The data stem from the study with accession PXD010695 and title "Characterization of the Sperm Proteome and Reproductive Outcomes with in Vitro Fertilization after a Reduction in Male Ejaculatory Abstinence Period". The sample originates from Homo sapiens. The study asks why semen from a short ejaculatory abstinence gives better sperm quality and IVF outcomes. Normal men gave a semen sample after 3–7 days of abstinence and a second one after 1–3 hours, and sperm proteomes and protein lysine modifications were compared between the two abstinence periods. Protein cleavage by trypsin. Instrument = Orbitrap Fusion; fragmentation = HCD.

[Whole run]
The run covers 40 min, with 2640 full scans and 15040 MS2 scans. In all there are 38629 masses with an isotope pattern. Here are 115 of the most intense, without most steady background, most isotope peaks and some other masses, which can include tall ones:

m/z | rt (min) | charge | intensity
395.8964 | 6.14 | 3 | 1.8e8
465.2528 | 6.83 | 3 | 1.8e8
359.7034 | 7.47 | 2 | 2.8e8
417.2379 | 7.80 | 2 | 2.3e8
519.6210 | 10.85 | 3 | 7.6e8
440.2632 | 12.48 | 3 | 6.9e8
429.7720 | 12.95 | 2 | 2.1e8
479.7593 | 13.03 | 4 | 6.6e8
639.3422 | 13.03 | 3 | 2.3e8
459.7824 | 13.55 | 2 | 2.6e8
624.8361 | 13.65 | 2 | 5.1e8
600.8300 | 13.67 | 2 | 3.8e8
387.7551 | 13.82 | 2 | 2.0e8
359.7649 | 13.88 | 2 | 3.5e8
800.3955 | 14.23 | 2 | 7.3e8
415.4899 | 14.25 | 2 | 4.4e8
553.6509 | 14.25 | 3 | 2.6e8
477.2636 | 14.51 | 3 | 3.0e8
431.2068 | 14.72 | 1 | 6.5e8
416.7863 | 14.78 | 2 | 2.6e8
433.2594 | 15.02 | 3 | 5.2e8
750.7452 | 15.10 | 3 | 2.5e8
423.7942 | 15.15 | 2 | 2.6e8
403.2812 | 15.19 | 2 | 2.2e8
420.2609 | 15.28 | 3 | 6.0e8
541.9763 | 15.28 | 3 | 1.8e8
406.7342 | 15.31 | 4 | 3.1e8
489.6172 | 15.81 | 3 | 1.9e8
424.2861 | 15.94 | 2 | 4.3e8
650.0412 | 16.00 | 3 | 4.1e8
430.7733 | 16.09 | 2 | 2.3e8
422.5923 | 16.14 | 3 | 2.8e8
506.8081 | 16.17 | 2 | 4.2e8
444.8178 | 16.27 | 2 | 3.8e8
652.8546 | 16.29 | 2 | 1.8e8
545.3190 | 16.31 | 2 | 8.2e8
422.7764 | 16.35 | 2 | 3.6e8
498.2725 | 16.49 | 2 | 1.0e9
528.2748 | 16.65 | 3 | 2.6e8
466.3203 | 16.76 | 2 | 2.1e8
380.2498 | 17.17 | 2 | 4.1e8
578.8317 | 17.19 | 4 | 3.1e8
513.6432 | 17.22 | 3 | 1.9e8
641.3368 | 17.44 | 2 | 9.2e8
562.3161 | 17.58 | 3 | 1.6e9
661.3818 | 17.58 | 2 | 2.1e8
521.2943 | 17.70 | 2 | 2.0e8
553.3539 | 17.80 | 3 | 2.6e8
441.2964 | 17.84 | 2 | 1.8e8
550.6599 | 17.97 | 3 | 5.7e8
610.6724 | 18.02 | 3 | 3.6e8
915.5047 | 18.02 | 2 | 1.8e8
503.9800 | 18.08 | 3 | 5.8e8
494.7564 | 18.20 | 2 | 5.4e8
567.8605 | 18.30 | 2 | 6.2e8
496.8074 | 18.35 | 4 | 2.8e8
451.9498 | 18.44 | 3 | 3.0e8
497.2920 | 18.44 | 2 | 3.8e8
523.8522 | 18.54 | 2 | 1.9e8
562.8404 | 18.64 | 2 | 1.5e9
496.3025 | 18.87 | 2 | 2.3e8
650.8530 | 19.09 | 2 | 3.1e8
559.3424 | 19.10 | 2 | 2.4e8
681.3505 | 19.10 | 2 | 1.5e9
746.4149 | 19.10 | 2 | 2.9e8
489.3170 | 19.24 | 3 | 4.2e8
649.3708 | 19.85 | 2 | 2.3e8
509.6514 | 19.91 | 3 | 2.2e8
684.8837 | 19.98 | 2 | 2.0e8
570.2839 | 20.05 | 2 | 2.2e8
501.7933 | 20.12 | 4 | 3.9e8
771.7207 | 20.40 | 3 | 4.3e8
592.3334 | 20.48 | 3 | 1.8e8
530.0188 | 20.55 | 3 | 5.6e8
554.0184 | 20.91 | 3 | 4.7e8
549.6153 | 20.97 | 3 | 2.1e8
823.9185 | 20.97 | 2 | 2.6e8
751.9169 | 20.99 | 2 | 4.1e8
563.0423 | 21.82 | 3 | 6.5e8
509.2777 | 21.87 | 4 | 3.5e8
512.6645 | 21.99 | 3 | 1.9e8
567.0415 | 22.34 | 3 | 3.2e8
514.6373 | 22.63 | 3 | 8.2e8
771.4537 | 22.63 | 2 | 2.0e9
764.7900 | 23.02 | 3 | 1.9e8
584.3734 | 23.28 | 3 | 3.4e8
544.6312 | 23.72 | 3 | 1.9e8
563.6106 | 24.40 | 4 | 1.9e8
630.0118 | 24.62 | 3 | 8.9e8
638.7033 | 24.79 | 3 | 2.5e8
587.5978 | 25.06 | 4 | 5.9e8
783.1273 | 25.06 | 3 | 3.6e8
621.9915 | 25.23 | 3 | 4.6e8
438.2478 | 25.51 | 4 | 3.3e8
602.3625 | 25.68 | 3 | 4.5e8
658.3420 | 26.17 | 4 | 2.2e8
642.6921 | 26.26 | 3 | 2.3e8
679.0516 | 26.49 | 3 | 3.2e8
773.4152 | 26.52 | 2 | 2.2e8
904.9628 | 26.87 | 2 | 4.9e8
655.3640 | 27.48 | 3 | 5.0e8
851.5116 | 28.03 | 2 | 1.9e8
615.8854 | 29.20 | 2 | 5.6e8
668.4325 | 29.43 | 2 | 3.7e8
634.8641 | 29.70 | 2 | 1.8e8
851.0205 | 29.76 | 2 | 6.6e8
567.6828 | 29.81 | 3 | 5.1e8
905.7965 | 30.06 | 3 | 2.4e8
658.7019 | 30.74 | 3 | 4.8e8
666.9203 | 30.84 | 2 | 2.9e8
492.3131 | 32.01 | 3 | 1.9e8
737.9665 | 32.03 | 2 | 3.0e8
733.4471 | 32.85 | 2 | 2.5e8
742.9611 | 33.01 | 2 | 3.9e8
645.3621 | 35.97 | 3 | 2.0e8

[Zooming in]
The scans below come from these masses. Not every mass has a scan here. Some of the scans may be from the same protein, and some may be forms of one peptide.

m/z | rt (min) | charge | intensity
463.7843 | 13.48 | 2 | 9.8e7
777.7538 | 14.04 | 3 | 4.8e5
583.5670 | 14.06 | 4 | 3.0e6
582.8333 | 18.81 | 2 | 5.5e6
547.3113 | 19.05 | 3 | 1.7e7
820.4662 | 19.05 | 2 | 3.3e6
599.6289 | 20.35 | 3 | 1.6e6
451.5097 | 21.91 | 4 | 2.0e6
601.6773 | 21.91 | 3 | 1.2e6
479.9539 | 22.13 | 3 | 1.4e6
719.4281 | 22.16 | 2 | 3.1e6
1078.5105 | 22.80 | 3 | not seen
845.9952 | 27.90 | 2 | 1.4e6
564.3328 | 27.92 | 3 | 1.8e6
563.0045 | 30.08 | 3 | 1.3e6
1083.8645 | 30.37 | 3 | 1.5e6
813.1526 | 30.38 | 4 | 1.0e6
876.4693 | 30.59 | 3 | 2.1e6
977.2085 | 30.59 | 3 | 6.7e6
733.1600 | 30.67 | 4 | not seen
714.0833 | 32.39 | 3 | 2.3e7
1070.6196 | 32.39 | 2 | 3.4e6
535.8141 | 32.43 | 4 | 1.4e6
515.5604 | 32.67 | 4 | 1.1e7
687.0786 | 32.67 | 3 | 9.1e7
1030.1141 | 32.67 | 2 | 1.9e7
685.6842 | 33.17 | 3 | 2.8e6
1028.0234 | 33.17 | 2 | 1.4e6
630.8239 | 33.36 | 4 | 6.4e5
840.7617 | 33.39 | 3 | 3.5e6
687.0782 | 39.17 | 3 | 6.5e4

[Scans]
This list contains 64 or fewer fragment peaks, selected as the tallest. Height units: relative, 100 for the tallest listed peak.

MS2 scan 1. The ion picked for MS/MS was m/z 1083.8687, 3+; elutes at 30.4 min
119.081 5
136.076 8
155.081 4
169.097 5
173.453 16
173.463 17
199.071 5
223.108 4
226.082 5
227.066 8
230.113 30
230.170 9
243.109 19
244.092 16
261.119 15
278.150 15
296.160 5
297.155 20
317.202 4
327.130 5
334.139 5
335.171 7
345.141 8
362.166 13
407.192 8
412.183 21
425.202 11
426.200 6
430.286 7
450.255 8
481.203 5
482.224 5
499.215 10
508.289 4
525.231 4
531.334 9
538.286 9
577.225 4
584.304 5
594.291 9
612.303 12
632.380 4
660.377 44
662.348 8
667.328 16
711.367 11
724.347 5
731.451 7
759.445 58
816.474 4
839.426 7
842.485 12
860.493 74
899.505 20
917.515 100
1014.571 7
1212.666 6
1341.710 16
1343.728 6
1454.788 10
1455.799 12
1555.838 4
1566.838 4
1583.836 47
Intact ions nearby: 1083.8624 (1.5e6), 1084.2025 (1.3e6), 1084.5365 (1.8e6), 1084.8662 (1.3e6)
Candidate: (tmt)-SLTEVTGPPTELEPAQDSLVQSESYTQN (confident, 99%)
From: Leucine-rich repeat-containing protein 37A2 (LRRC37A2, A6NM11) (or a close relative)
Labelled peaks: immonium Y 136.076, int(GP) 155.081, int(PA) 169.097, int(TQ) 230.113, cleaved tag 230.170, y2-H2O+ 243.109, y2-NH3+ 244.092, y2+ 261.119, int(PPT-H2O) 278.150, int(PPT) 296.160, int(PAQ) 297.155, b1+ 317.202, y3-NH3+ 345.141, y3+ 362.166, int(PAQD) 412.183, int(PPTE) 425.202, int(EPAQ) 426.200, b2+ 430.286, int(PAQDS) 499.215, y4+ 525.231, b3+ 531.334, int(PPTEL) 538.286, int(PAQDSL) 612.303, a4+ 632.380, b4+ 660.377, int(PPTELE) 667.328, a5+ 731.451, b5+ 759.445, b6-H2O+ 842.485, b6+ 860.493, b7-H2O+ 899.505, b7+ 917.515, b8+ 1014.571, b10+ 1212.666, b11+ 1341.710, b12+ 1454.788, b12+ isotope 1455.799, a13+ 1555.838, b13+ 1583.836

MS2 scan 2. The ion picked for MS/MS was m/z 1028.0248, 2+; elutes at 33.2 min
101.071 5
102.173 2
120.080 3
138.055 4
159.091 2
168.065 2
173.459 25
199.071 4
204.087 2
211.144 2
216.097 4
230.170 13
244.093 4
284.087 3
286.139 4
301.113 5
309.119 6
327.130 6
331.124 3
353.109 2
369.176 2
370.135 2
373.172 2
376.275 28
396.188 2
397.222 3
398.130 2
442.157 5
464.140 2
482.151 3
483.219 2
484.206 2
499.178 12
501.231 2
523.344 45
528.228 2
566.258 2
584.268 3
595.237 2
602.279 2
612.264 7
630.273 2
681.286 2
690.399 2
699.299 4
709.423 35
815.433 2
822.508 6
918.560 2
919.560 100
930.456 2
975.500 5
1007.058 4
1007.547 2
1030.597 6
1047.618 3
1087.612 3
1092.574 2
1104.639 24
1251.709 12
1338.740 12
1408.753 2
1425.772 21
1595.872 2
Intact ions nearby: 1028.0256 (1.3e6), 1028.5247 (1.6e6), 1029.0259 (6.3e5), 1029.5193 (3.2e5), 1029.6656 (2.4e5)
Candidate: ESQDGLSSFGQPLWFK(tmt) (confident, 99%)
From: Leucine-rich repeat-containing protein 37A2 (LRRC37A2, A6NM11) (or a close relative)
Labelled peaks: immonium Q 101.071, immonium F 120.080, immonium W 159.091, b2-H2O+ 199.071, int(PL) 211.144, int(SQ) 216.097, cleaved tag 230.170, int(QD) 244.093, int(DGL) 286.139, int(QDG) 301.113, b3-H2O+ 327.130, int(SQD) 331.124, int(DGLS) 373.172, y1+ 376.275, int(PLW) 397.222, b4-H2O+ 442.157, b5-H2O+ 499.178, y2+ 523.344, a6+ 602.279, b6-H2O+ 612.264, b6+ 630.273, b7-H2O+ 699.299, y3+ 709.423, y4+ 822.508, y5+ 919.560, y6-NH3+ 1030.597, y6+ 1047.618, y7-NH3+ 1087.612, y7+ 1104.639, y8+ 1251.709, y9+ 1338.740, y10-NH3+ 1408.753, y10+ 1425.772, y12+ 1595.872

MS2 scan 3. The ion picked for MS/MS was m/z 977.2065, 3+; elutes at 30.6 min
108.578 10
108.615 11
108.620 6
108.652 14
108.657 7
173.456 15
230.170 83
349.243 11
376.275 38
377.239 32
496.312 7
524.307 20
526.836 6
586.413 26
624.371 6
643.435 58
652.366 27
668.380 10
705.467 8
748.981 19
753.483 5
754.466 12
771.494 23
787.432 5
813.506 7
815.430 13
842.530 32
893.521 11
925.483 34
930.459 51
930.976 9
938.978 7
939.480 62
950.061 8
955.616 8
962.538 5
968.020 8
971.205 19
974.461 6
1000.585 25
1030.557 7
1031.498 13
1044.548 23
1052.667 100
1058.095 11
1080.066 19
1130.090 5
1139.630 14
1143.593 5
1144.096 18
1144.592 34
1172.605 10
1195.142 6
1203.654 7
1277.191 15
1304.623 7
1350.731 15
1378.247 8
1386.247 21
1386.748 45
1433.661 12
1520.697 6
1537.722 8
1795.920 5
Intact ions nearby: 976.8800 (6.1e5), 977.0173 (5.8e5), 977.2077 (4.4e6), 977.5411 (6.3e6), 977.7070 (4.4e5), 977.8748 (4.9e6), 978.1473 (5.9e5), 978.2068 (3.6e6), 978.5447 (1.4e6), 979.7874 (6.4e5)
Candidate: (tmt)-FFQYDTLC(cam)ESK(tmt)PLAQGPLK(tmt) (confident, 99%)
From: Cytosolic 5'-nucleotidase 1B (NT5C1B, Q96P26)
Labelled peaks: cleaved tag 230.170, a1+ 349.243, y1+ 376.275, b1+ 377.239, a2+ 496.312, b2+ 524.307, y8++ 526.836, y3+ 586.413, a3+ 624.371, y4+ 643.435, b3+ 652.366, y9++ 705.467, y10++ 748.981, y5-NH3+ 754.466, y5+ 771.494, a4+ 787.432, y11++ 813.506, b4+ 815.430, y6+ 842.530, y12++ 893.521, b5+ 930.459, b11++ 939.480, y13++ 950.061, y7+ 955.616, parent-H2O+++ 971.205, y14++ 1000.585, b6+ 1031.498, b13++ 1044.548, y8+ 1052.667, y15++ 1058.095, b14++ 1080.066, y16++ 1139.630, b15++ 1144.096, b7+ 1144.592, b16++ 1172.605, y17-NH3++ 1195.142, y17++ 1203.654, y18++ 1277.191, b8+ 1304.623, b9+ 1433.661, b10+ 1520.697

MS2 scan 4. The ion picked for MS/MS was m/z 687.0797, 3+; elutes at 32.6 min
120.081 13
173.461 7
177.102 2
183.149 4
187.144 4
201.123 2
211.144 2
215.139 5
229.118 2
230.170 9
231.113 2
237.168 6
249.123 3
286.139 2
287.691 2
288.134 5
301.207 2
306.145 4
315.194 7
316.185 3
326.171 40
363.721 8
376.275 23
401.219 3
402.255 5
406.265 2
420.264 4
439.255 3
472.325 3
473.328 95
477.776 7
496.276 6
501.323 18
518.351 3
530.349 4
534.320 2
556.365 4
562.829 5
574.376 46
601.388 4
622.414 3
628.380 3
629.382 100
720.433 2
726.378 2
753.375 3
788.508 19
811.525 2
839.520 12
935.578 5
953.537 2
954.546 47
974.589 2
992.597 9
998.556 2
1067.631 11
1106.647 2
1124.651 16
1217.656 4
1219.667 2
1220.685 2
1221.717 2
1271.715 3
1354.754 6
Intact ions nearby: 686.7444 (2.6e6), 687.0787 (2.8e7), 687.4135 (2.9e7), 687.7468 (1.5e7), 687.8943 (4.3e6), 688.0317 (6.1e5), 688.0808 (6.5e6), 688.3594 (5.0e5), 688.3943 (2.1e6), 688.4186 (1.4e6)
Candidate: (tmt)-ATVQPLDLGFTITPK(tmt) (confident, 99%)
From: Leucine-rich repeat-containing protein 37A2 (LRRC37A2, A6NM11) (or a close relative)
Labelled peaks: immonium F 120.081, int(PL-CO) 183.149, int(TI-CO) 187.144, int(TV) 201.123, int(PL) 211.144, int(TI) 215.139, int(LD) 229.118, cleaved tag 230.170, int(FT-H2O) 231.113, y2++ 237.168, int(FT) 249.123, int(DLG) 286.139, y3++ 287.691, int(GFT-H2O) 288.134, b1+ 301.207, int(GFT) 306.145, int(TIT) 316.185, int(PLD) 326.171, y1+ 376.275, b2+ 402.255, int(PLDL) 439.255, y2+ 473.328, int(PLDLG) 496.276, b3+ 501.323, y3-H2O+ 556.365, y3+ 574.376, a4+ 601.388, b4+ 629.382, y5+ 788.508, a6+ 811.525, b6+ 839.520, y6+ 935.578, b7+ 954.546, y7-H2O+ 974.589, y7+ 992.597, b8+ 1067.631, b9-H2O+ 1106.647, b9+ 1124.651, b10+ 1271.715, b11-H2O+ 1354.754

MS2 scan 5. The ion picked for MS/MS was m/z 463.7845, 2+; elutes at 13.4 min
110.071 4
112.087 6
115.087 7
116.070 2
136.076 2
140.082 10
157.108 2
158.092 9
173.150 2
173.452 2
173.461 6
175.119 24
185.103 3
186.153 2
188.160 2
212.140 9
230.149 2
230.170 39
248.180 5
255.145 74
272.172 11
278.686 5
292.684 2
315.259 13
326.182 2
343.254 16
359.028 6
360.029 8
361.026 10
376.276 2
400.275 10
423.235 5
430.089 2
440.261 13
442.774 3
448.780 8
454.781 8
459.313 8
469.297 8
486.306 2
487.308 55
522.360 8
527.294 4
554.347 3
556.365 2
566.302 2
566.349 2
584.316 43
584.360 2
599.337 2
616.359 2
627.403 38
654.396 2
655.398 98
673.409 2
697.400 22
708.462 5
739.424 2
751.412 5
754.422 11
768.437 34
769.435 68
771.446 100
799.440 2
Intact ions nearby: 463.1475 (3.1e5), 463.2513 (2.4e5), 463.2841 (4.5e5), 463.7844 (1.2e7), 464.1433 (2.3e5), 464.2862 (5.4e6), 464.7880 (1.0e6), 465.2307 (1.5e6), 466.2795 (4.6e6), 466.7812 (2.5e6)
Candidate: (tmt)-LGSPAPR (confident, 99%)
From: Leucine-rich repeat-containing protein 37A2 (LRRC37A2, A6NM11) (or a close relative)
Labelled peaks: immonium R-NH3 112.087, y1-H2O+ 157.108, y1-NH3+ 158.092, y1+ 175.119, cleaved tag 230.170, y2-NH3+ 255.145, y2+ 272.172, a1+ 315.259, y3-NH3+ 326.182, b1+ 343.254, b2+ 400.275, y4-NH3+ 423.235, y4+ 440.261, parent-H2O++ 454.781, a3+ 459.313, b3-H2O+ 469.297, b3+ 487.308, y5+ 527.294, a4+ 556.365, y6-H2O+ 566.302, b4-H2O+ 566.349, y6+ 584.316, b4+ 584.360, a5+ 627.403, b5+ 655.398

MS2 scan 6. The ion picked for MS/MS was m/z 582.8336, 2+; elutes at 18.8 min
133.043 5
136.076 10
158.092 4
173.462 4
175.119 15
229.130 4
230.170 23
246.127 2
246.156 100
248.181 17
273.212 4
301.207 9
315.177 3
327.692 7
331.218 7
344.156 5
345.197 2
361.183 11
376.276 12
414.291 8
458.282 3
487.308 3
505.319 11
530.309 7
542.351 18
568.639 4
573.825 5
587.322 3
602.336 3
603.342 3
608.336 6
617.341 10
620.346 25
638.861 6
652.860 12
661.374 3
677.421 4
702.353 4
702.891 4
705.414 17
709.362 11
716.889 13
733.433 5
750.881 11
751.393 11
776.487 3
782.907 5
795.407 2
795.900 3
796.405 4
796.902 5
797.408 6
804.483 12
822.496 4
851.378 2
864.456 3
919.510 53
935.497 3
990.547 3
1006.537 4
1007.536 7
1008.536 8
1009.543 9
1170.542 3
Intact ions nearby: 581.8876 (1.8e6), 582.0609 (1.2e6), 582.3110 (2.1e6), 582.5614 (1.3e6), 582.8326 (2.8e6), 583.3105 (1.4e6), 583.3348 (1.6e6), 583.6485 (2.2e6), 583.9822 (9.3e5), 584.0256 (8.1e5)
Candidate: (tmt)-ALQYVN(deam)AR (confident, 99%)
From: Cytosolic 5'-nucleotidase 1B (NT5C1B, Q96P26)
Labelled peaks: immonium Y 136.076, y1-NH3+ 158.092, y1+ 175.119, y2-NH3+ 229.130, cleaved tag 230.170, y2+ 246.156, a1+ 273.212, b1+ 301.207, y3-NH3+ 344.156, y3+ 361.183, b2+ 414.291, b3+ 542.351, parent-H2O++ 573.825, a4+ 677.421, b4+ 705.414, a5+ 776.487, b5+ 804.483, y7+ 864.456, b6+ 919.510, b7+ 990.547

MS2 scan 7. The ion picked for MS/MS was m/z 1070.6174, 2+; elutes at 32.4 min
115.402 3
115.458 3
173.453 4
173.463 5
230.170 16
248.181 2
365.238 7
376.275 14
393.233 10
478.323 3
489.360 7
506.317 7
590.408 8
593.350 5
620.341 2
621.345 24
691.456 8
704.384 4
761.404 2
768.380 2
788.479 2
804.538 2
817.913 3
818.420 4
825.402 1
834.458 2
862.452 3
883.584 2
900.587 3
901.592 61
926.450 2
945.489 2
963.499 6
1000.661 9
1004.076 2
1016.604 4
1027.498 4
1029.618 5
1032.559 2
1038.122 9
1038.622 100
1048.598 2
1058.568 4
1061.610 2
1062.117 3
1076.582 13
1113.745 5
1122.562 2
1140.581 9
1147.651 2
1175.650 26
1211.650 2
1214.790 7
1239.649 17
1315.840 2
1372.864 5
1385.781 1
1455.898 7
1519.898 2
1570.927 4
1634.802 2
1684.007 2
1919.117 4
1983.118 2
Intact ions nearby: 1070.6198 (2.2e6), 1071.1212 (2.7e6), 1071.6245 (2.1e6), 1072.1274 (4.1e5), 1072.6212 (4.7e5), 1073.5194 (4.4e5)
Candidate: (tmt)-YLDM(ox)GTTLVPLTTLK(tmt) (confident, 99%)
From: Leucine-rich repeat-containing protein 37A2 (LRRC37A2, A6NM11) (or a close relative)
Labelled peaks: cleaved tag 230.170, a1+ 365.238, y1+ 376.275, b1+ 393.233, a2+ 478.323, y2+ 489.360, b2+ 506.317, y3+ 590.408, a3+ 593.350, b3+ 621.345, y4+ 691.456, b4-CH4SO+ 704.384, b5-CH4SO+ 761.404, b4+ 768.380, y5+ 804.538, b5+ 825.402, b6-CH4SO+ 862.452, y6-H2O+ 883.584, y6+ 901.592, b6+ 926.450, b7-CH4SO+ 963.499, y7+ 1000.661, b7+ 1027.498, parent-CH4SO++ 1038.622, parent-H2O++ 1061.610, parent-NH3++ 1062.117, b8-CH4SO+ 1076.582, y8+ 1113.745, b8-H2O+ 1122.562, b8+ 1140.581, b9-CH4SO+ 1175.650, a9+ 1211.650, y9+ 1214.790, b9+ 1239.649, y10+ 1315.840, y11+ 1372.864, b11-CH4SO+ 1385.781, y12-CH4SO+ 1455.898, y12+ 1519.898, y13-CH4SO+ 1570.927, y14-CH4SO+ 1684.007

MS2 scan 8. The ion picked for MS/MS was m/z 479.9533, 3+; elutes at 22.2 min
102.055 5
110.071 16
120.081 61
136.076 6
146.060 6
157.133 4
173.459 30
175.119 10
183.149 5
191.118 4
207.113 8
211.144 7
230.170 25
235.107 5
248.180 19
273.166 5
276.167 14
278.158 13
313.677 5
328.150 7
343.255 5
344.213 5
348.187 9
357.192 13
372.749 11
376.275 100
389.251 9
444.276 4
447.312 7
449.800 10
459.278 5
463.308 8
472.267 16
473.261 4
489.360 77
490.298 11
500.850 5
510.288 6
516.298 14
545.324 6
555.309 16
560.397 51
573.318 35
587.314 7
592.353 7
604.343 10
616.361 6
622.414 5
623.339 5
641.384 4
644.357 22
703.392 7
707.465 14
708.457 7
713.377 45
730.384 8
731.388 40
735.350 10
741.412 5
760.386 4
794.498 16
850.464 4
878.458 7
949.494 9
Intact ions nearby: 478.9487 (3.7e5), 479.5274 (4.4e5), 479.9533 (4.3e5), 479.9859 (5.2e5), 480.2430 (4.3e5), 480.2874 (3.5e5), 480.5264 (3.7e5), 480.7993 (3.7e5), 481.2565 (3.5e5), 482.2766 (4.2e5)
Candidate: (tmt)-GGQTASFALK(tmt) (confident, 99%)
From: GTP-binding protein 1 (GTPBP1, O00178)
Labelled peaks: immonium F 120.081, int(SF-CO) 207.113, cleaved tag 230.170, int(SF) 235.107, b2+ 344.213, y1+ 376.275, a3+ 444.276, b3+ 472.267, y2+ 489.360, a4+ 545.324, b4-H2O+ 555.309, y3+ 560.397, b4+ 573.318, a5+ 616.361, b5+ 644.357, a6+ 703.392, y4+ 707.465, b6-H2O+ 713.377, b6+ 731.388, y5+ 794.498, a7+ 850.464, b7+ 878.458, b8+ 949.494

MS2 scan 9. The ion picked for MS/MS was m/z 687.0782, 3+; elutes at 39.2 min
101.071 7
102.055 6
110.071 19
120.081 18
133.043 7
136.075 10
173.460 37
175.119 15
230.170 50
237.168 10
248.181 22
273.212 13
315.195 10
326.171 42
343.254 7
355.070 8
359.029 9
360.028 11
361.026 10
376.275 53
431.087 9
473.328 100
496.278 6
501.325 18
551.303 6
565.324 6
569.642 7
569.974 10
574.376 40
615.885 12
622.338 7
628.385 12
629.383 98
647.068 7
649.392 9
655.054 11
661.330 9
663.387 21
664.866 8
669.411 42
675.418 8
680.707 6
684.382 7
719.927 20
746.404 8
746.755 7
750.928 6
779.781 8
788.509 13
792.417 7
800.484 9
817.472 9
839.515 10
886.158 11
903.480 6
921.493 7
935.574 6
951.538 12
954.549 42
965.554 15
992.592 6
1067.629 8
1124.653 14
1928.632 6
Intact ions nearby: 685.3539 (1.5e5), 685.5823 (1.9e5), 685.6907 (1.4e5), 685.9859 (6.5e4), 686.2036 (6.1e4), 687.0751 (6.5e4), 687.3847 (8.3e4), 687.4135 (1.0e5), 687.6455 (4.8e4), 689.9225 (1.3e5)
Same precursor as scan 4, but 7 min later. The peaks in common include scan 4's b9+, y1+, y2+, y2++, y3+, y5+, y6+ and y7+.
Candidate: (tmt)-ATVQPLDLGFTITPK(tmt) (confident, 99%)
From: Leucine-rich repeat-containing protein 37A2 (LRRC37A2, A6NM11) (or a close relative)
Labelled peaks: immonium Q 101.071, immonium F 120.081, cleaved tag 230.170, y2++ 237.168, a1+ 273.212, int(PLD) 326.171, y1+ 376.275, y2+ 473.328, int(PLDLG) 496.278, b3+ 501.325, y3+ 574.376, b4+ 629.383, y5+ 788.509, b6+ 839.515, y6+ 935.574, b7+ 954.549, y7+ 992.592, b8+ 1067.629, b9+ 1124.653

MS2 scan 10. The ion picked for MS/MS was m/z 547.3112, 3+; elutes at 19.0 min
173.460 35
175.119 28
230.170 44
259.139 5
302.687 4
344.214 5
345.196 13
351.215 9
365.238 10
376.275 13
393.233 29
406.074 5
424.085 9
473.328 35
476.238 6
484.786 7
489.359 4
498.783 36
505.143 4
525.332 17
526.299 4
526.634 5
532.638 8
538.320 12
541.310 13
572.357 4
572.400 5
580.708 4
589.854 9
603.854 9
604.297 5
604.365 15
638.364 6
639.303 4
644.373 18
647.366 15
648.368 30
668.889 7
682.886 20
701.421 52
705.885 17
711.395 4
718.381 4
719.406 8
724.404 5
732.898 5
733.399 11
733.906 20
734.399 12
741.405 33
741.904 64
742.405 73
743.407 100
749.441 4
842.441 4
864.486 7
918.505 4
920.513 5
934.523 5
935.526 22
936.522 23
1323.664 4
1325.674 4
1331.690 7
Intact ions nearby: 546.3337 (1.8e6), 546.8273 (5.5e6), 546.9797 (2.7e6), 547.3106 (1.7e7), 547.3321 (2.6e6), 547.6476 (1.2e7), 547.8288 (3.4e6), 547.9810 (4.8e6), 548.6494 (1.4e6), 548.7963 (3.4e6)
Candidate: (tmt)-DMYK(tmt)PLSATR (confident, 99%)
From: Leucine-rich repeat-containing protein 37A2 (LRRC37A2, A6NM11)
Labelled peaks: y1+ 175.119, cleaved tag 230.170, y2-NH3+ 259.139, b1+ 345.196, b2+ 476.238, b4++ 498.783, parent-H2O+++ 541.310, b6++ 603.854, b7-H2O++ 638.364, b3+ 639.303, y6+ 644.373, b7++ 647.366, y9++ 648.368, b8++ 682.886, b9-H2O++ 724.404, b9++ 733.399

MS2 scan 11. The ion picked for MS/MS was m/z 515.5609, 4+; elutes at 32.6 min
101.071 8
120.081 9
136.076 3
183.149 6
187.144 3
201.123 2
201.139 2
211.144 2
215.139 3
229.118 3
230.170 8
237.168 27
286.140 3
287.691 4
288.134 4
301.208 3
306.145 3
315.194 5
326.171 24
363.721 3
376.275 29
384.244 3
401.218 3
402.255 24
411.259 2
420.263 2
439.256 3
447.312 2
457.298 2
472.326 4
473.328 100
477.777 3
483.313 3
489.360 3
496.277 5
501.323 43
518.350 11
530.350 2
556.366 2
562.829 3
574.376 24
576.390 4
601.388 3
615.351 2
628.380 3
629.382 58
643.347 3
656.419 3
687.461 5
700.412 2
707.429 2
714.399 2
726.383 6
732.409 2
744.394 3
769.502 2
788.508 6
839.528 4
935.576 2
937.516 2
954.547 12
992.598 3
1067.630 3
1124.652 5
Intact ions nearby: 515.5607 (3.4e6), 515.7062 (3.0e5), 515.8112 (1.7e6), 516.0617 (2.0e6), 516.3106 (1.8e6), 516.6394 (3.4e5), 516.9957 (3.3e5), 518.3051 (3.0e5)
Same neutral mass as scan 9, at another charge, but 7 min earlier. Shared peaks include scan 9's b9+, y1+, y2+, y2++, y3+, y5+, y6+ and y7+.
Candidate: (tmt)-ATVQPLDLGFTITPK(tmt) (confident, 99%)
From: Leucine-rich repeat-containing protein 37A2 (LRRC37A2, A6NM11) (or a close relative)
Labelled peaks: immonium Q 101.071, immonium F 120.081, int(PL-CO) 183.149, int(TI-CO) 187.144, int(TV) 201.123, int(PL) 211.144, int(TI) 215.139, int(LD) 229.118, cleaved tag 230.170, y2++ 237.168, int(DLG) 286.140, y3++ 287.691, int(GFT-H2O) 288.134, b1+ 301.208, int(GFT) 306.145, int(PLD) 326.171, y1+ 376.275, b2-H2O+ 384.244, b2+ 402.255, int(PLDL) 439.256, y2+ 473.328, b3-H2O+ 483.313, int(PLDLG) 496.277, b3+ 501.323, y3-H2O+ 556.366, y3+ 574.376, a4+ 601.388, b4+ 629.382, int(PLDLGF) 643.347, y4+ 687.461, y5+ 788.508, y6+ 935.576, b7-NH3+ 937.516, b7+ 954.547, y7+ 992.598, b8+ 1067.630, b9+ 1124.652

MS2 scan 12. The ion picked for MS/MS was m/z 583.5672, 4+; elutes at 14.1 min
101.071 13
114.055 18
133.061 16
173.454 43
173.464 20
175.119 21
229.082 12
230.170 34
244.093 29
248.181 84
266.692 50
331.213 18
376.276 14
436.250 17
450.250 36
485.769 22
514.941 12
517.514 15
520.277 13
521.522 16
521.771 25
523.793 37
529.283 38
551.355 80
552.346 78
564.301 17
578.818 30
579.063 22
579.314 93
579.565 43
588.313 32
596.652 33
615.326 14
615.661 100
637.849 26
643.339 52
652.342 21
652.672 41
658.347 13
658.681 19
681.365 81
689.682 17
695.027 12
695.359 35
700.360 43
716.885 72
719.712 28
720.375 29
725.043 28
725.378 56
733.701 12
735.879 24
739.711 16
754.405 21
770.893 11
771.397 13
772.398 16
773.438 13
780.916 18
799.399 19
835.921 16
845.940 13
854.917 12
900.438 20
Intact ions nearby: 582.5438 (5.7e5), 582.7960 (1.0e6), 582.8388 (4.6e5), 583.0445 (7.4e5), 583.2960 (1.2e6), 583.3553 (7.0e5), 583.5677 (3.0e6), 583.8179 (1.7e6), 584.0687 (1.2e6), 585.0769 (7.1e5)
Candidate: (tmt)-REQGAQASVENAAEEK(tmt)R (confident, 99%)
From: Leucine-rich repeat-containing protein 37A2 (LRRC37A2, A6NM11) (or a close relative)
Labelled peaks: immonium Q 101.071, y1+ 175.119, cleaved tag 230.170, int(EN) 244.093, y2++ 266.692, y3++ 331.213, b6++ 450.250, b7++ 485.769, b8-H2O++ 520.277, y7++ 523.793, b8++ 529.283, b9++ 578.818, parent-H2O++++ 579.063, parent-NH3++++ 579.314, parent-NH3++++ isotope 579.565, y8++ 588.313, y9++ 637.849, b10++ 643.339, y10++ 681.365, b11++ 700.360, y11++ 716.885, b16+++ 719.712, b12++ 735.879, b5-NH3+ 754.405, b13++ 771.397, y12-NH3++ 772.398, y4-NH3+ 773.438, y12++ 780.916, b14++ 835.921, b15++ 900.438

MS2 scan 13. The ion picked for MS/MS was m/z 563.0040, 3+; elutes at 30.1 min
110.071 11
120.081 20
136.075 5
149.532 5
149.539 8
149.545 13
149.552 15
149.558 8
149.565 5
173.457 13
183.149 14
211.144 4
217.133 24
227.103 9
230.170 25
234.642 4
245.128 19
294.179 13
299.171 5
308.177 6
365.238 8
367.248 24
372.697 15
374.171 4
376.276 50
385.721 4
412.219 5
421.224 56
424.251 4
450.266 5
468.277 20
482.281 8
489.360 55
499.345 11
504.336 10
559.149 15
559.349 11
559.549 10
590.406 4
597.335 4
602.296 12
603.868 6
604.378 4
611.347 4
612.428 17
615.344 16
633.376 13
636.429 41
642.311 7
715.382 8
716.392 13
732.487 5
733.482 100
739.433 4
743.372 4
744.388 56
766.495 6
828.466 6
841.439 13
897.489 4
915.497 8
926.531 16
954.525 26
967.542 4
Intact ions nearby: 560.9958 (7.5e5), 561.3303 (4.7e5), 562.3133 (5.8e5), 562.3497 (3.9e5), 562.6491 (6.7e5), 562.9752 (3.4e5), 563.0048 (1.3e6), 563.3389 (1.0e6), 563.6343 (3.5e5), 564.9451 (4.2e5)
Candidate: (tmt)-HTFEPLPFLK(tmt) (confident, 99%)
From: Leucine-rich repeat-containing protein 37A2 (LRRC37A2, A6NM11) (or a close relative)
Labelled peaks: immonium H 110.071, immonium F 120.081, int(PL-CO) 183.149, int(PL) 211.144, int(PF-CO) 217.133, int(EP) 227.103, cleaved tag 230.170, b2++ 234.642, int(PF) 245.128, b3-H2O++ 299.171, b3++ 308.177, y4++ 367.248, b4++ 372.697, int(FEP) 374.171, y1+ 376.276, b5-H2O++ 412.219, b5++ 421.224, b2-H2O+ 450.266, b2+ 468.277, y2+ 489.360, b3-H2O+ 597.335, b3+ 615.344, y3+ 636.429, a4+ 716.392, y4+ 733.482, b4+ 744.388, b5+ 841.439, a6+ 926.531, b6+ 954.525

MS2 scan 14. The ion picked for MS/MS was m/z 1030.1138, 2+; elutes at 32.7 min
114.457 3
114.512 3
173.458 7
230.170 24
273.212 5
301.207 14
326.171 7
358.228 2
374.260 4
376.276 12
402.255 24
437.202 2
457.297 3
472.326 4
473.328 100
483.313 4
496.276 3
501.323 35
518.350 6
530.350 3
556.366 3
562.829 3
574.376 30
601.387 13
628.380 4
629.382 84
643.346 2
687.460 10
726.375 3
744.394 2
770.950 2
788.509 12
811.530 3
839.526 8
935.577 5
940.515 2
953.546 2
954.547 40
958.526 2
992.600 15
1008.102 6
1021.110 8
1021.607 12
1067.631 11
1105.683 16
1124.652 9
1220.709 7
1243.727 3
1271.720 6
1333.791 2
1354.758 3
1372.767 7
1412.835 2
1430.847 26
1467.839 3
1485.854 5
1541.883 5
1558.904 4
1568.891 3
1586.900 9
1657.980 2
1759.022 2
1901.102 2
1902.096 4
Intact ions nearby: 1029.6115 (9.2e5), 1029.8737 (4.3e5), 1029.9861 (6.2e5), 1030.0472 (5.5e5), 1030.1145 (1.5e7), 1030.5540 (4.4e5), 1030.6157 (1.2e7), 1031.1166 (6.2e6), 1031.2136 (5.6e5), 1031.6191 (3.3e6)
The same neutral mass as scan 9, at another charge, but 7 min earlier. The peaks in common include scan 9's b8+, b9+, y1+, y2+, y3+, y5+, y6+ and y7+.
Candidate: (tmt)-ATVQPLDLGFTITPK(tmt) (confident, 99%)
From: Leucine-rich repeat-containing protein 37A2 (LRRC37A2, A6NM11) (or a close relative)
Labelled peaks: cleaved tag 230.170, a1+ 273.212, b1+ 301.207, int(PLD) 326.171, a2+ 374.260, y1+ 376.276, b2+ 402.255, y2+ 473.328, b3-H2O+ 483.313, int(PLDLG) 496.276, b3+ 501.323, y3-H2O+ 556.366, y3+ 574.376, a4+ 601.387, b4+ 629.382, int(PLDLGF) 643.346, y4+ 687.460, y12-H2O++ 770.950, y5+ 788.509, a6+ 811.530, b6+ 839.526, y6+ 935.577, b7+ 954.547, y7+ 992.600, parent-H2O++ 1021.110, parent-NH3++ 1021.607, b8+ 1067.631, y8+ 1105.683, b9+ 1124.652, y9+ 1220.709, a10+ 1243.727, b10+ 1271.720, y10+ 1333.791, b11-H2O+ 1354.758, b11+ 1372.767, y11-H2O+ 1412.835, y11+ 1430.847, b12-H2O+ 1467.839, b12+ 1485.854, y12-NH3+ 1541.883, y12+ 1558.904, b13-H2O+ 1568.891, b13+ 1586.900, y13+ 1657.980, y14+ 1759.022

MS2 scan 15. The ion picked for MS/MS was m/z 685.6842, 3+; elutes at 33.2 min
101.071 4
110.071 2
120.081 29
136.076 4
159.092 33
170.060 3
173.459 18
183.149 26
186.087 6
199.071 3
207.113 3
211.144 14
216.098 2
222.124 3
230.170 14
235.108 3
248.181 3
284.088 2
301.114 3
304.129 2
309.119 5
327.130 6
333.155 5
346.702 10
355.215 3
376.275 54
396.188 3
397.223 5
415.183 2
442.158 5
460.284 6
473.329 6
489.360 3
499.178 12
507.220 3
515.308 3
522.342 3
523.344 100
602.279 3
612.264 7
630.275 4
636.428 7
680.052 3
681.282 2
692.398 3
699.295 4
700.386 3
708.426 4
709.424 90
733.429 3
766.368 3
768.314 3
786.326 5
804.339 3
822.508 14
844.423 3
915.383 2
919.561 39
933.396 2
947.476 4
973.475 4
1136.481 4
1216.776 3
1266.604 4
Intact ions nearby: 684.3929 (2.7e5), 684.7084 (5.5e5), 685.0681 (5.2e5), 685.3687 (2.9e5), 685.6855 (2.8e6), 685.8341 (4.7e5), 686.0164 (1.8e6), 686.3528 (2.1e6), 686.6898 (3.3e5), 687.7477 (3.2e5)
Same neutral mass as scan 2, in a different charge state and at about the same time. The peaks in common include that scan's b6+, y1+, y2+, y3+, y4+ and y5+.
Candidate: ESQDGLSSFGQPLWFK(tmt) (fairly confident, 90%)
From: Leucine-rich repeat-containing protein 37A2 (LRRC37A2, A6NM11) (or a close relative)
Labelled peaks: immonium Q 101.071, immonium F 120.081, immonium W 159.092, int(PL-CO) 183.149, int(GQ) 186.087, b2-H2O+ 199.071, int(SF-CO) 207.113, int(PL) 211.144, int(SQ) 216.098, cleaved tag 230.170, int(SF) 235.108, int(QDG) 301.114, b3-H2O+ 327.130, int(FGQ) 333.155, y3-NH3++ 346.702, y3++ 355.215, y1+ 376.275, int(PLW) 397.223, b4-H2O+ 442.158, y5++ 460.284, b5-H2O+ 499.178, y2+ 523.344, a6+ 602.279, b6-H2O+ 612.264, b6+ 630.275, y3-NH3+ 692.398, b7-H2O+ 699.295, y3+ 709.424, b8-H2O+ 786.326, b8+ 804.339, y4+ 822.508, y5+ 919.561, b9-H2O+ 933.396, b11+ 1136.481

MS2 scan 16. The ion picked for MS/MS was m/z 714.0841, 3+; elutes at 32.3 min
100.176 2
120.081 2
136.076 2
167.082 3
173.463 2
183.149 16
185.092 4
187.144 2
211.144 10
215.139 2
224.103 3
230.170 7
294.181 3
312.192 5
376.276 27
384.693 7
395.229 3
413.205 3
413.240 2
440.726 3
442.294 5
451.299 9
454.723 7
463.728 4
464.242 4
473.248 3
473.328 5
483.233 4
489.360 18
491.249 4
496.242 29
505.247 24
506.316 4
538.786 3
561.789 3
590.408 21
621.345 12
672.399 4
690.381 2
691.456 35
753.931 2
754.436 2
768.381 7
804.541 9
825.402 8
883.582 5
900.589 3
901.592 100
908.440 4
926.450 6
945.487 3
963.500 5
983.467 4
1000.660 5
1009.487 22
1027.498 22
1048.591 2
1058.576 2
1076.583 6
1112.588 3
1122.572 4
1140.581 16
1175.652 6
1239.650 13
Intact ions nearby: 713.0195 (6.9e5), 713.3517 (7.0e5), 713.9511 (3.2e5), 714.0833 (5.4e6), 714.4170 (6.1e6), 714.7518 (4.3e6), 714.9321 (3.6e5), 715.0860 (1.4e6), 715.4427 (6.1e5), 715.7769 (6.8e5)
Same neutral mass as scan 7, at another charge and at about the same time. Shared peaks include that scan's b9+, y1+, y2+, y3+, y4+, y5+, y6+ and y7+.
Candidate: (tmt)-YLDM(ox)GTTLVPLTTLK(tmt) (confident, 99%)
From: Leucine-rich repeat-containing protein 37A2 (LRRC37A2, A6NM11) (or a close relative)
Labelled peaks: immonium Y 136.076, int(PL-CO) 183.149, int(TL-CO) 187.144, int(PL) 211.144, int(TL) 215.139, cleaved tag 230.170, int(PLT-H2O) 294.181, int(PLT) 312.192, y1+ 376.276, int(PLTT) 413.240, y6-H2O++ 442.294, y6++ 451.299, y2+ 489.360, b2+ 506.316, y3+ 590.408, b3+ 621.345, y4+ 691.456, b4+ 768.381, y5+ 804.541, b5+ 825.402, y6-H2O+ 883.582, y6+ 901.592, b6-H2O+ 908.440, b6+ 926.450, b7-CH4SO+ 963.500, y7+ 1000.660, b7-H2O+ 1009.487, b7+ 1027.498, b8-CH4SO+ 1076.583, a8+ 1112.588, b8-H2O+ 1122.572, b8+ 1140.581, b9-CH4SO+ 1175.652, b9+ 1239.650

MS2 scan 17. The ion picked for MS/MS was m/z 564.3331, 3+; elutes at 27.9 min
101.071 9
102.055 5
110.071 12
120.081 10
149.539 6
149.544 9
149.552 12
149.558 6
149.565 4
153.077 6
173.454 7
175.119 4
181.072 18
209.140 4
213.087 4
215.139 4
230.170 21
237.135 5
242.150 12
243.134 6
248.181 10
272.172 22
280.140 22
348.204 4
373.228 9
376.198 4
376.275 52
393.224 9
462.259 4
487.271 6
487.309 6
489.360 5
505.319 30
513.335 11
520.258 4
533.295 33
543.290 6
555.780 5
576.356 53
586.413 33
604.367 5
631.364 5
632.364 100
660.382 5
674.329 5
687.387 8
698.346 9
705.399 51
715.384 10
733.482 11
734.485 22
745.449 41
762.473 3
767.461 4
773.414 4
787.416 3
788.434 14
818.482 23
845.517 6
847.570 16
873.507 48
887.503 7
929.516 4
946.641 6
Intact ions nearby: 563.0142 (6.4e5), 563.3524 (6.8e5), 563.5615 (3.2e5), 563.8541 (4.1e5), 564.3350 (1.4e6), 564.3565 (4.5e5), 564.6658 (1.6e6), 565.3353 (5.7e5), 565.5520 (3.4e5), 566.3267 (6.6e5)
Candidate: (tmt)-TMAVLQIEAEK(tmt) (confident, 99%)
From: NADH dehydrogenase [ubiquinone] 1 beta subcomplex subunit 5, mitochondrial (NDUFB5, O43674)
Labelled peaks: immonium Q 101.071, immonium E 102.055, int(IE-CO) 215.139, cleaved tag 230.170, int(LQ) 242.150, int(IE) 243.134, y1+ 376.275, b2+ 462.259, y2-H2O+ 487.309, y2+ 505.319, b3+ 533.295, y3+ 576.356, a4+ 604.367, b4+ 632.364, y4-H2O+ 687.387, y4+ 705.399, b5+ 745.449, y5+ 818.482, a6+ 845.517, b6+ 873.507, y6-NH3+ 929.516

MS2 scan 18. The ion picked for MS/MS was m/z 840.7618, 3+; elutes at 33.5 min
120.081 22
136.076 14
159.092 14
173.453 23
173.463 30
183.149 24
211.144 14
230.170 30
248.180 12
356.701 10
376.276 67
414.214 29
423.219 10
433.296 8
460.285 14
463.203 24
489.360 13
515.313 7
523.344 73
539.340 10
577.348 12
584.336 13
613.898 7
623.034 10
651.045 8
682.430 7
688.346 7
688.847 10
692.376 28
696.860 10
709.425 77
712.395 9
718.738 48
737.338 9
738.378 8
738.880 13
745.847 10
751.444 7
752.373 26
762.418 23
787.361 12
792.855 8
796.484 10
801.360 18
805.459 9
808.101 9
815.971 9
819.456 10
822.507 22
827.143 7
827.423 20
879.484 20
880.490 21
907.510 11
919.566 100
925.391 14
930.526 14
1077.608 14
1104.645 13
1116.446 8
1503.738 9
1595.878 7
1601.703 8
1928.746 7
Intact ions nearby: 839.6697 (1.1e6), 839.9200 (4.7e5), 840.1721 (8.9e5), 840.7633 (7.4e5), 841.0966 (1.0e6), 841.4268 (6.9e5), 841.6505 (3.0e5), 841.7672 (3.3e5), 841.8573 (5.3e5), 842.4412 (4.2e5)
Relative to scan 2, the neutral mass is about 465.23 Da heavier. Recurring here: that scan's y1+, y2+, y3+, y4+, y5+, y7+ and y12+.
Candidate: (tmt)-RES(ph)QDGLSSFGQPLWFK(tmt) (confident, 98%)
From: Leucine-rich repeat-containing protein 37A2 (LRRC37A2, A6NM11) (or a close relative)
Labelled peaks: immonium F 120.081, immonium W 159.092, int(PL-CO) 183.149, int(PL) 211.144, cleaved tag 230.170, b4-H3PO4++ 356.701, y1+ 376.276, b5-H3PO4++ 414.214, y5++ 460.285, b5++ 463.203, b2+ 515.313, y2+ 523.344, b3-H3PO4+ 584.336, b11-H3PO4++ 688.346, b11-H3PO4++ isotope 688.847, y3+ 709.425, b4-H3PO4+ 712.395, b11++ 737.338, b12-H3PO4++ 752.373, b12-NH3++ 792.855, b12++ 801.360, parent-H3PO4+++ 808.101, y4+ 822.507, b5-H3PO4+ 827.423, y5+ 919.566, b5+ 925.391, y7+ 1104.645, b12-H3PO4+ 1503.738, y12+ 1595.878, b12+ 1601.703

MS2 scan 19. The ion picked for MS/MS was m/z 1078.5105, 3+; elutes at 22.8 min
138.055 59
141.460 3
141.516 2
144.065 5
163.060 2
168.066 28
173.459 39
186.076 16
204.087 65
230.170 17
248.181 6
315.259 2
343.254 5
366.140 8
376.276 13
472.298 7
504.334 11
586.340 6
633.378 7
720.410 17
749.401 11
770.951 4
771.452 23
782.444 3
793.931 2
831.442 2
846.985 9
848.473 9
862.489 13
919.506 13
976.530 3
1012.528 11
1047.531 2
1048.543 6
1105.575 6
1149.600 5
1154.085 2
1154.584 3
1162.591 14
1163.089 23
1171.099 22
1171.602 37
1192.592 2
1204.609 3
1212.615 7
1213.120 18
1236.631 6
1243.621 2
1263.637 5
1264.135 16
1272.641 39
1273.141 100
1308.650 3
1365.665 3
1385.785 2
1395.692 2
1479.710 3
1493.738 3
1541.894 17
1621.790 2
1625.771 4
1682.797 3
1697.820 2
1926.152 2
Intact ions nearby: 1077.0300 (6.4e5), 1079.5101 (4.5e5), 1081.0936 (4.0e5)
Candidate: (tmt)-IENYIN(HexNAc2Hex3)ESTEAQSEQK(tmt) (fairly confident, 90%)
From: Leucine-rich repeat-containing protein 37A2 (LRRC37A2, A6NM11) (or a close relative)
Labelled peaks: HexNAc fragment oxonium 138.055, HexNAc fragment oxonium 144.065, HexNAc-2H2O oxonium 168.066, HexNAc-H2O oxonium 186.076, HexNAc oxonium 204.087, cleaved tag 230.170, a1+ 315.259, b1+ 343.254, HexHexNAc oxonium 366.140, y1+ 376.276, b2+ 472.298, y2+ 504.334, b3+ 586.340, y3+ 633.378, y4+ 720.410, b4+ 749.401, y5-NH3+ 831.442, y5+ 848.473, b5+ 862.489, y6+ 919.506, b6+ 976.530, y7+ 1048.543, b7+ 1105.575, y8+ 1149.600, Y0++ 1171.099, Y0++ isotope 1171.602, y9+ 1236.631, Y1++ 1272.641, Y1++ isotope 1273.141, y10+ 1365.665, y11+ 1479.710, b11+ 1493.738, b12+ 1621.790

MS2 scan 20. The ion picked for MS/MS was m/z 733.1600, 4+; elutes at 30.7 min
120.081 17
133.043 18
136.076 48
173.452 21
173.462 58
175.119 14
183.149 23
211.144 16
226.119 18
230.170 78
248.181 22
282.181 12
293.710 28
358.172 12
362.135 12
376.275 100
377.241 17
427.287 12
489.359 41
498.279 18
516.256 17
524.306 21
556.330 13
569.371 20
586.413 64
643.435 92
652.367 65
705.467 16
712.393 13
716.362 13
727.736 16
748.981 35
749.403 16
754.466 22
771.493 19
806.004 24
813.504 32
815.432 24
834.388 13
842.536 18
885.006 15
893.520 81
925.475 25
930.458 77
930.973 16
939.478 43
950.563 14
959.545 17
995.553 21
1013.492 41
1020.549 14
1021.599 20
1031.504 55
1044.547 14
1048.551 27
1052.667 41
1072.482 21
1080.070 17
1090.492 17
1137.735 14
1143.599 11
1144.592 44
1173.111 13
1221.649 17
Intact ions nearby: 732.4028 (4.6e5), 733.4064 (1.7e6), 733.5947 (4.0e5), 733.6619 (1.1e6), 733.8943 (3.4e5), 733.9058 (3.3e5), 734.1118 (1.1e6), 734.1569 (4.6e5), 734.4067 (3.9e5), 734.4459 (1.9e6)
Same neutral mass as scan 3, in a different charge state and at about the same time. Shared peaks include scan 3's y4+, y5+, y6+, y8+, y9++, y10++, y11++ and y12++.
Candidate: (tmt)-FFQYDTLC(cam)ESK(tmt)PLAQGPLK(tmt) (confident, 99%)
From: Cytosolic 5'-nucleotidase 1B (NT5C1B, Q96P26)
Labelled peaks: immonium F 120.081, immonium C(cam) 133.043, immonium Y 136.076, int(PL-CO) 183.149, int(PL) 211.144, cleaved tag 230.170, int(PLA) 282.181, y3++ 293.710, y1+ 376.275, b1+ 377.241, y2+ 489.359, b2+ 524.306, y3+ 586.413, y4+ 643.435, b3+ 652.367, y9++ 705.467, y10++ 748.981, y5-NH3+ 754.466, y5+ 771.493, y11++ 813.504, b4+ 815.432, y6+ 842.536, y12-NH3++ 885.006, y12++ 893.520, b5+ 930.458, b11-NH3++ 930.973, b11++ 939.478, b6-H2O+ 1013.492, b6+ 1031.504, b13++ 1044.547, y8+ 1052.667, b14++ 1080.070, b7+ 1144.592

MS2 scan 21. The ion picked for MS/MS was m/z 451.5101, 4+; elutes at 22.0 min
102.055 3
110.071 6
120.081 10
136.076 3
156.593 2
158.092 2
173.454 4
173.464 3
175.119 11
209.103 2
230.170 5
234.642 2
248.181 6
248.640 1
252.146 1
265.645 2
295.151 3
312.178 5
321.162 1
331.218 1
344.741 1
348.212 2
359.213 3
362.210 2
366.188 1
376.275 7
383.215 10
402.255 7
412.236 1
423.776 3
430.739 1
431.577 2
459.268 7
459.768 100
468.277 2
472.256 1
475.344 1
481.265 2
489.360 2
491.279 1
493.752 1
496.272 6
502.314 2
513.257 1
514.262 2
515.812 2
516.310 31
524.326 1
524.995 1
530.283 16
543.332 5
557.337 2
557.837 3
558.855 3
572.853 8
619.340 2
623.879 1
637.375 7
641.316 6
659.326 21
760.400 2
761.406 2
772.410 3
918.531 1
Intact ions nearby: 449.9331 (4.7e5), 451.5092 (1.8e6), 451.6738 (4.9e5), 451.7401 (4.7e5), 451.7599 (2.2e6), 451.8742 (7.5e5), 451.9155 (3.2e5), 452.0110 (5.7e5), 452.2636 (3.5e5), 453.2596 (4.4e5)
Candidate: (tmt)-TK(tmt)DDIIEFAHR (confident, 99%)
From: Protein disulfide-isomerase TMX3 (TMX3, Q96JJ7)
Labelled peaks: immonium E 102.055, immonium H 110.071, immonium F 120.081, y2++ 156.593, y1-NH3+ 158.092, y1+ 175.119, int(AH) 209.103, cleaved tag 230.170, y4++ 265.645, y2-NH3+ 295.151, y2+ 312.178, y5-H2O++ 321.162, b1+ 331.218, b2++ 344.741, y3-NH3+ 366.188, y3+ 383.215, b3++ 402.255, b4++ 459.768, y4-NH3+ 513.257, b5++ 516.310, y4+ 530.283, b6++ 572.853, b7++ 637.375, y5-H2O+ 641.316, y5+ 659.326, y6+ 772.410, b4+ 918.531

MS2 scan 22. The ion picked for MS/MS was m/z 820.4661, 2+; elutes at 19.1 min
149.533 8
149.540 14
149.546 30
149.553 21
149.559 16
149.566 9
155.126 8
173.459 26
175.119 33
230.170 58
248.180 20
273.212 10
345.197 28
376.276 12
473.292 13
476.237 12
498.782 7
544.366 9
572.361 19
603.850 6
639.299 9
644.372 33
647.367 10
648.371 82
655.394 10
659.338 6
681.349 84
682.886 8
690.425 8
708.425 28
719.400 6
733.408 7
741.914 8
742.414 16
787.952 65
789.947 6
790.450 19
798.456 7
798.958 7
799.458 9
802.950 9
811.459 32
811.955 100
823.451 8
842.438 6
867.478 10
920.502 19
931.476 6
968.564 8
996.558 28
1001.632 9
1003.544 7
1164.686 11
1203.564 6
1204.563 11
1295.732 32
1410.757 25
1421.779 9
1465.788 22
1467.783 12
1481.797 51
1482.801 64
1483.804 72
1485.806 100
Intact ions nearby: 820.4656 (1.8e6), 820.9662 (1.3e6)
The same neutral mass as scan 10, in a different charge state and at about the same time. The peaks in common include that scan's b3+, b6++, b7++, b8++, b9++, y1+, y6+ and y9++.
Candidate: (tmt)-DMYK(tmt)PLSATR (confident, 99%)
From: Leucine-rich repeat-containing protein 37A2 (LRRC37A2, A6NM11)
Labelled peaks: y1+ 175.119, cleaved tag 230.170, b1+ 345.197, b2+ 476.237, b6++ 603.850, b3+ 639.299, y6+ 644.372, b7++ 647.367, y9++ 648.371, b8++ 682.886, b9++ 733.408, parent-H2O++ 811.459, parent-NH3++ 811.955, a4+ 968.564, b4+ 996.558, y7+ 1001.632, y8+ 1164.686, y9+ 1295.732
Probable second peptide in the scan: (tmt)-ATAVM(ox)PDGQFK(tmt), 2+, precursor 819.95. Ions: y1+ 376.276, b3+ 473.292, b4+ 572.361, y4+ 708.425, b5+ 719.400, y5+ 823.451, y6+ 920.502, b7+ 931.476

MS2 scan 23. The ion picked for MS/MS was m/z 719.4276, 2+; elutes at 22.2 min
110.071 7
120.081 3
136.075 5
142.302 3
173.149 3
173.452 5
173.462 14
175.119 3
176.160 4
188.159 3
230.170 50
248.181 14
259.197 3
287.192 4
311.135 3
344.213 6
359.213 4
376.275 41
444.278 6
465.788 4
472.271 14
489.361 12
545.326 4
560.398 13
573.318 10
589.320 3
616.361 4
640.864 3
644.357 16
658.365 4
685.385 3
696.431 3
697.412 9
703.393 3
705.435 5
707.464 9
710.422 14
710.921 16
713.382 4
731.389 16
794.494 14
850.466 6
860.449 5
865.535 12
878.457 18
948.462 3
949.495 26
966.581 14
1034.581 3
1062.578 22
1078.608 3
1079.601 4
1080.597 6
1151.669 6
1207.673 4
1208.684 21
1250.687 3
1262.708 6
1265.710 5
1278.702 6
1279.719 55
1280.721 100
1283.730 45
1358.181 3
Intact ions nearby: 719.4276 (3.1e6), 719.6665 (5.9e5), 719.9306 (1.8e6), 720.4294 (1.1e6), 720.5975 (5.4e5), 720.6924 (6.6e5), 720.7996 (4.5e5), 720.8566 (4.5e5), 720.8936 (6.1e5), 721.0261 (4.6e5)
The same neutral mass as scan 8, in a different charge state and at about the same time. Recurring here: scan 8's b6+, b7+, b8+, y1+, y2+, y3+, y4+ and y5+.
Candidate: (tmt)-GGQTASFALK(tmt) (confident, 99%)
From: GTP-binding protein 1 (GTPBP1, O00178)
Labelled peaks: immonium F 120.081, cleaved tag 230.170, a1+ 259.197, b1+ 287.192, b2+ 344.213, y1+ 376.275, a3+ 444.278, b3+ 472.271, y2+ 489.361, a4+ 545.326, y3+ 560.398, b4+ 573.318, a5+ 616.361, b5+ 644.357, a6+ 703.393, y4+ 707.464, parent-H2O++ 710.422, parent-H2O++ isotope 710.921, b6-H2O+ 713.382, b6+ 731.389, y5+ 794.494, a7+ 850.466, b7-H2O+ 860.449, y6+ 865.535, b7+ 878.457, b8+ 949.495, y7+ 966.581, a9+ 1034.581, b9+ 1062.578, y9+ 1151.669

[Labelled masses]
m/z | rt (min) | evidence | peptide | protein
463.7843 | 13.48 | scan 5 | (tmt)-LGSPAPR | LRRC37A2 (or a close relative)
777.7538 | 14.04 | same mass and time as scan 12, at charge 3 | (tmt)-REQGAQASVENAAEEK(tmt)R | LRRC37A2 (or a close relative)
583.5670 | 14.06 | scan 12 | (tmt)-REQGAQASVENAAEEK(tmt)R | LRRC37A2 (or a close relative)
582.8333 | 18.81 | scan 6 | (tmt)-ALQYVN(deam)AR | NT5C1B
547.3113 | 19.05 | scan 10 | (tmt)-DMYK(tmt)PLSATR | LRRC37A2
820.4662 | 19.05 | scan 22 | (tmt)-DMYK(tmt)PLSATR | LRRC37A2
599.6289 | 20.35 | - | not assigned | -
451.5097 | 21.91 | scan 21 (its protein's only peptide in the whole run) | (tmt)-TK(tmt)DDIIEFAHR | TMX3 (rests on one peptide)
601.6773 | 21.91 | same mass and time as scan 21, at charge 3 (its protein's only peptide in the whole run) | (tmt)-TK(tmt)DDIIEFAHR | TMX3 (rests on one peptide)
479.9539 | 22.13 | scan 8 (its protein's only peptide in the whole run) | (tmt)-GGQTASFALK(tmt) | GTPBP1 (rests on one peptide)
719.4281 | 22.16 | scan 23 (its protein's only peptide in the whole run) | (tmt)-GGQTASFALK(tmt) | GTPBP1 (rests on one peptide)
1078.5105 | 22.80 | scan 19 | (tmt)-IENYIN(HexNAc2Hex3)ESTEAQSEQK(tmt) | LRRC37A2 (or a close relative)
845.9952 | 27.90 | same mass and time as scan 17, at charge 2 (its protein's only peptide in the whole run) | (tmt)-TMAVLQIEAEK(tmt) | NDUFB5 (rests on one peptide)
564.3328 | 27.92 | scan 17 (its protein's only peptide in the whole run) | (tmt)-TMAVLQIEAEK(tmt) | NDUFB5 (rests on one peptide)
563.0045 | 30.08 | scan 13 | (tmt)-HTFEPLPFLK(tmt) | LRRC37A2 (or a close relative)
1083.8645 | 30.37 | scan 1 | (tmt)-SLTEVTGPPTELEPAQDSLVQSESYTQN | LRRC37A2 (or a close relative)
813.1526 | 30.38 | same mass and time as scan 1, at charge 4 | (tmt)-SLTEVTGPPTELEPAQDSLVQSESYTQN | LRRC37A2 (or a close relative)
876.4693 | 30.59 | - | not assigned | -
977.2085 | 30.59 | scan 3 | (tmt)-FFQYDTLC(cam)ESK(tmt)PLAQGPLK(tmt) | NT5C1B
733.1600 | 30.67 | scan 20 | (tmt)-FFQYDTLC(cam)ESK(tmt)PLAQGPLK(tmt) | NT5C1B
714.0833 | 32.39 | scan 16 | (tmt)-YLDM(ox)GTTLVPLTTLK(tmt) | LRRC37A2 (or a close relative)
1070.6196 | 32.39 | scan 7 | (tmt)-YLDM(ox)GTTLVPLTTLK(tmt) | LRRC37A2 (or a close relative)
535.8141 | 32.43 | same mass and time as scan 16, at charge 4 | (tmt)-YLDM(ox)GTTLVPLTTLK(tmt) | LRRC37A2 (or a close relative)
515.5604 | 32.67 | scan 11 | (tmt)-ATVQPLDLGFTITPK(tmt) | LRRC37A2 (or a close relative)
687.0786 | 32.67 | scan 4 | (tmt)-ATVQPLDLGFTITPK(tmt) | LRRC37A2 (or a close relative)
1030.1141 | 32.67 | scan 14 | (tmt)-ATVQPLDLGFTITPK(tmt) | LRRC37A2 (or a close relative)
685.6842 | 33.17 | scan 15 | ESQDGLSSFGQPLWFK(tmt) | LRRC37A2 (or a close relative)
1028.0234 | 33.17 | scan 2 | ESQDGLSSFGQPLWFK(tmt) | LRRC37A2 (or a close relative)
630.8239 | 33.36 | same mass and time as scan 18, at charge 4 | (tmt)-RES(ph)QDGLSSFGQPLWFK(tmt) | LRRC37A2 (or a close relative)
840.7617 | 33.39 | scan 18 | (tmt)-RES(ph)QDGLSSFGQPLWFK(tmt) | LRRC37A2 (or a close relative)
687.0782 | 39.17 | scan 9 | (tmt)-ATVQPLDLGFTITPK(tmt) | LRRC37A2 (or a close relative)

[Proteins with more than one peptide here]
- Scans 1, 2, 4, 5, 7, 9, 10, 11, 12, 13, 14, 15, 16, 18, 19 and 22: 10 peptides of Leucine-rich repeat-containing protein 37A2 (LRRC37A2, A6NM11). These scans cover residues 661-675, 786-813, 931-940, 992-1006, 1189-1212, 1548-1563 and 1635-1661 of its 1700 residues. 9 of the peptides could also come from a close relative.
- Scans 3, 6 and 20: 2 peptides of Cytosolic 5'-nucleotidase 1B (NT5C1B, Q96P26). These scans cover residues 358-365 and 489-507 of its 610 residues.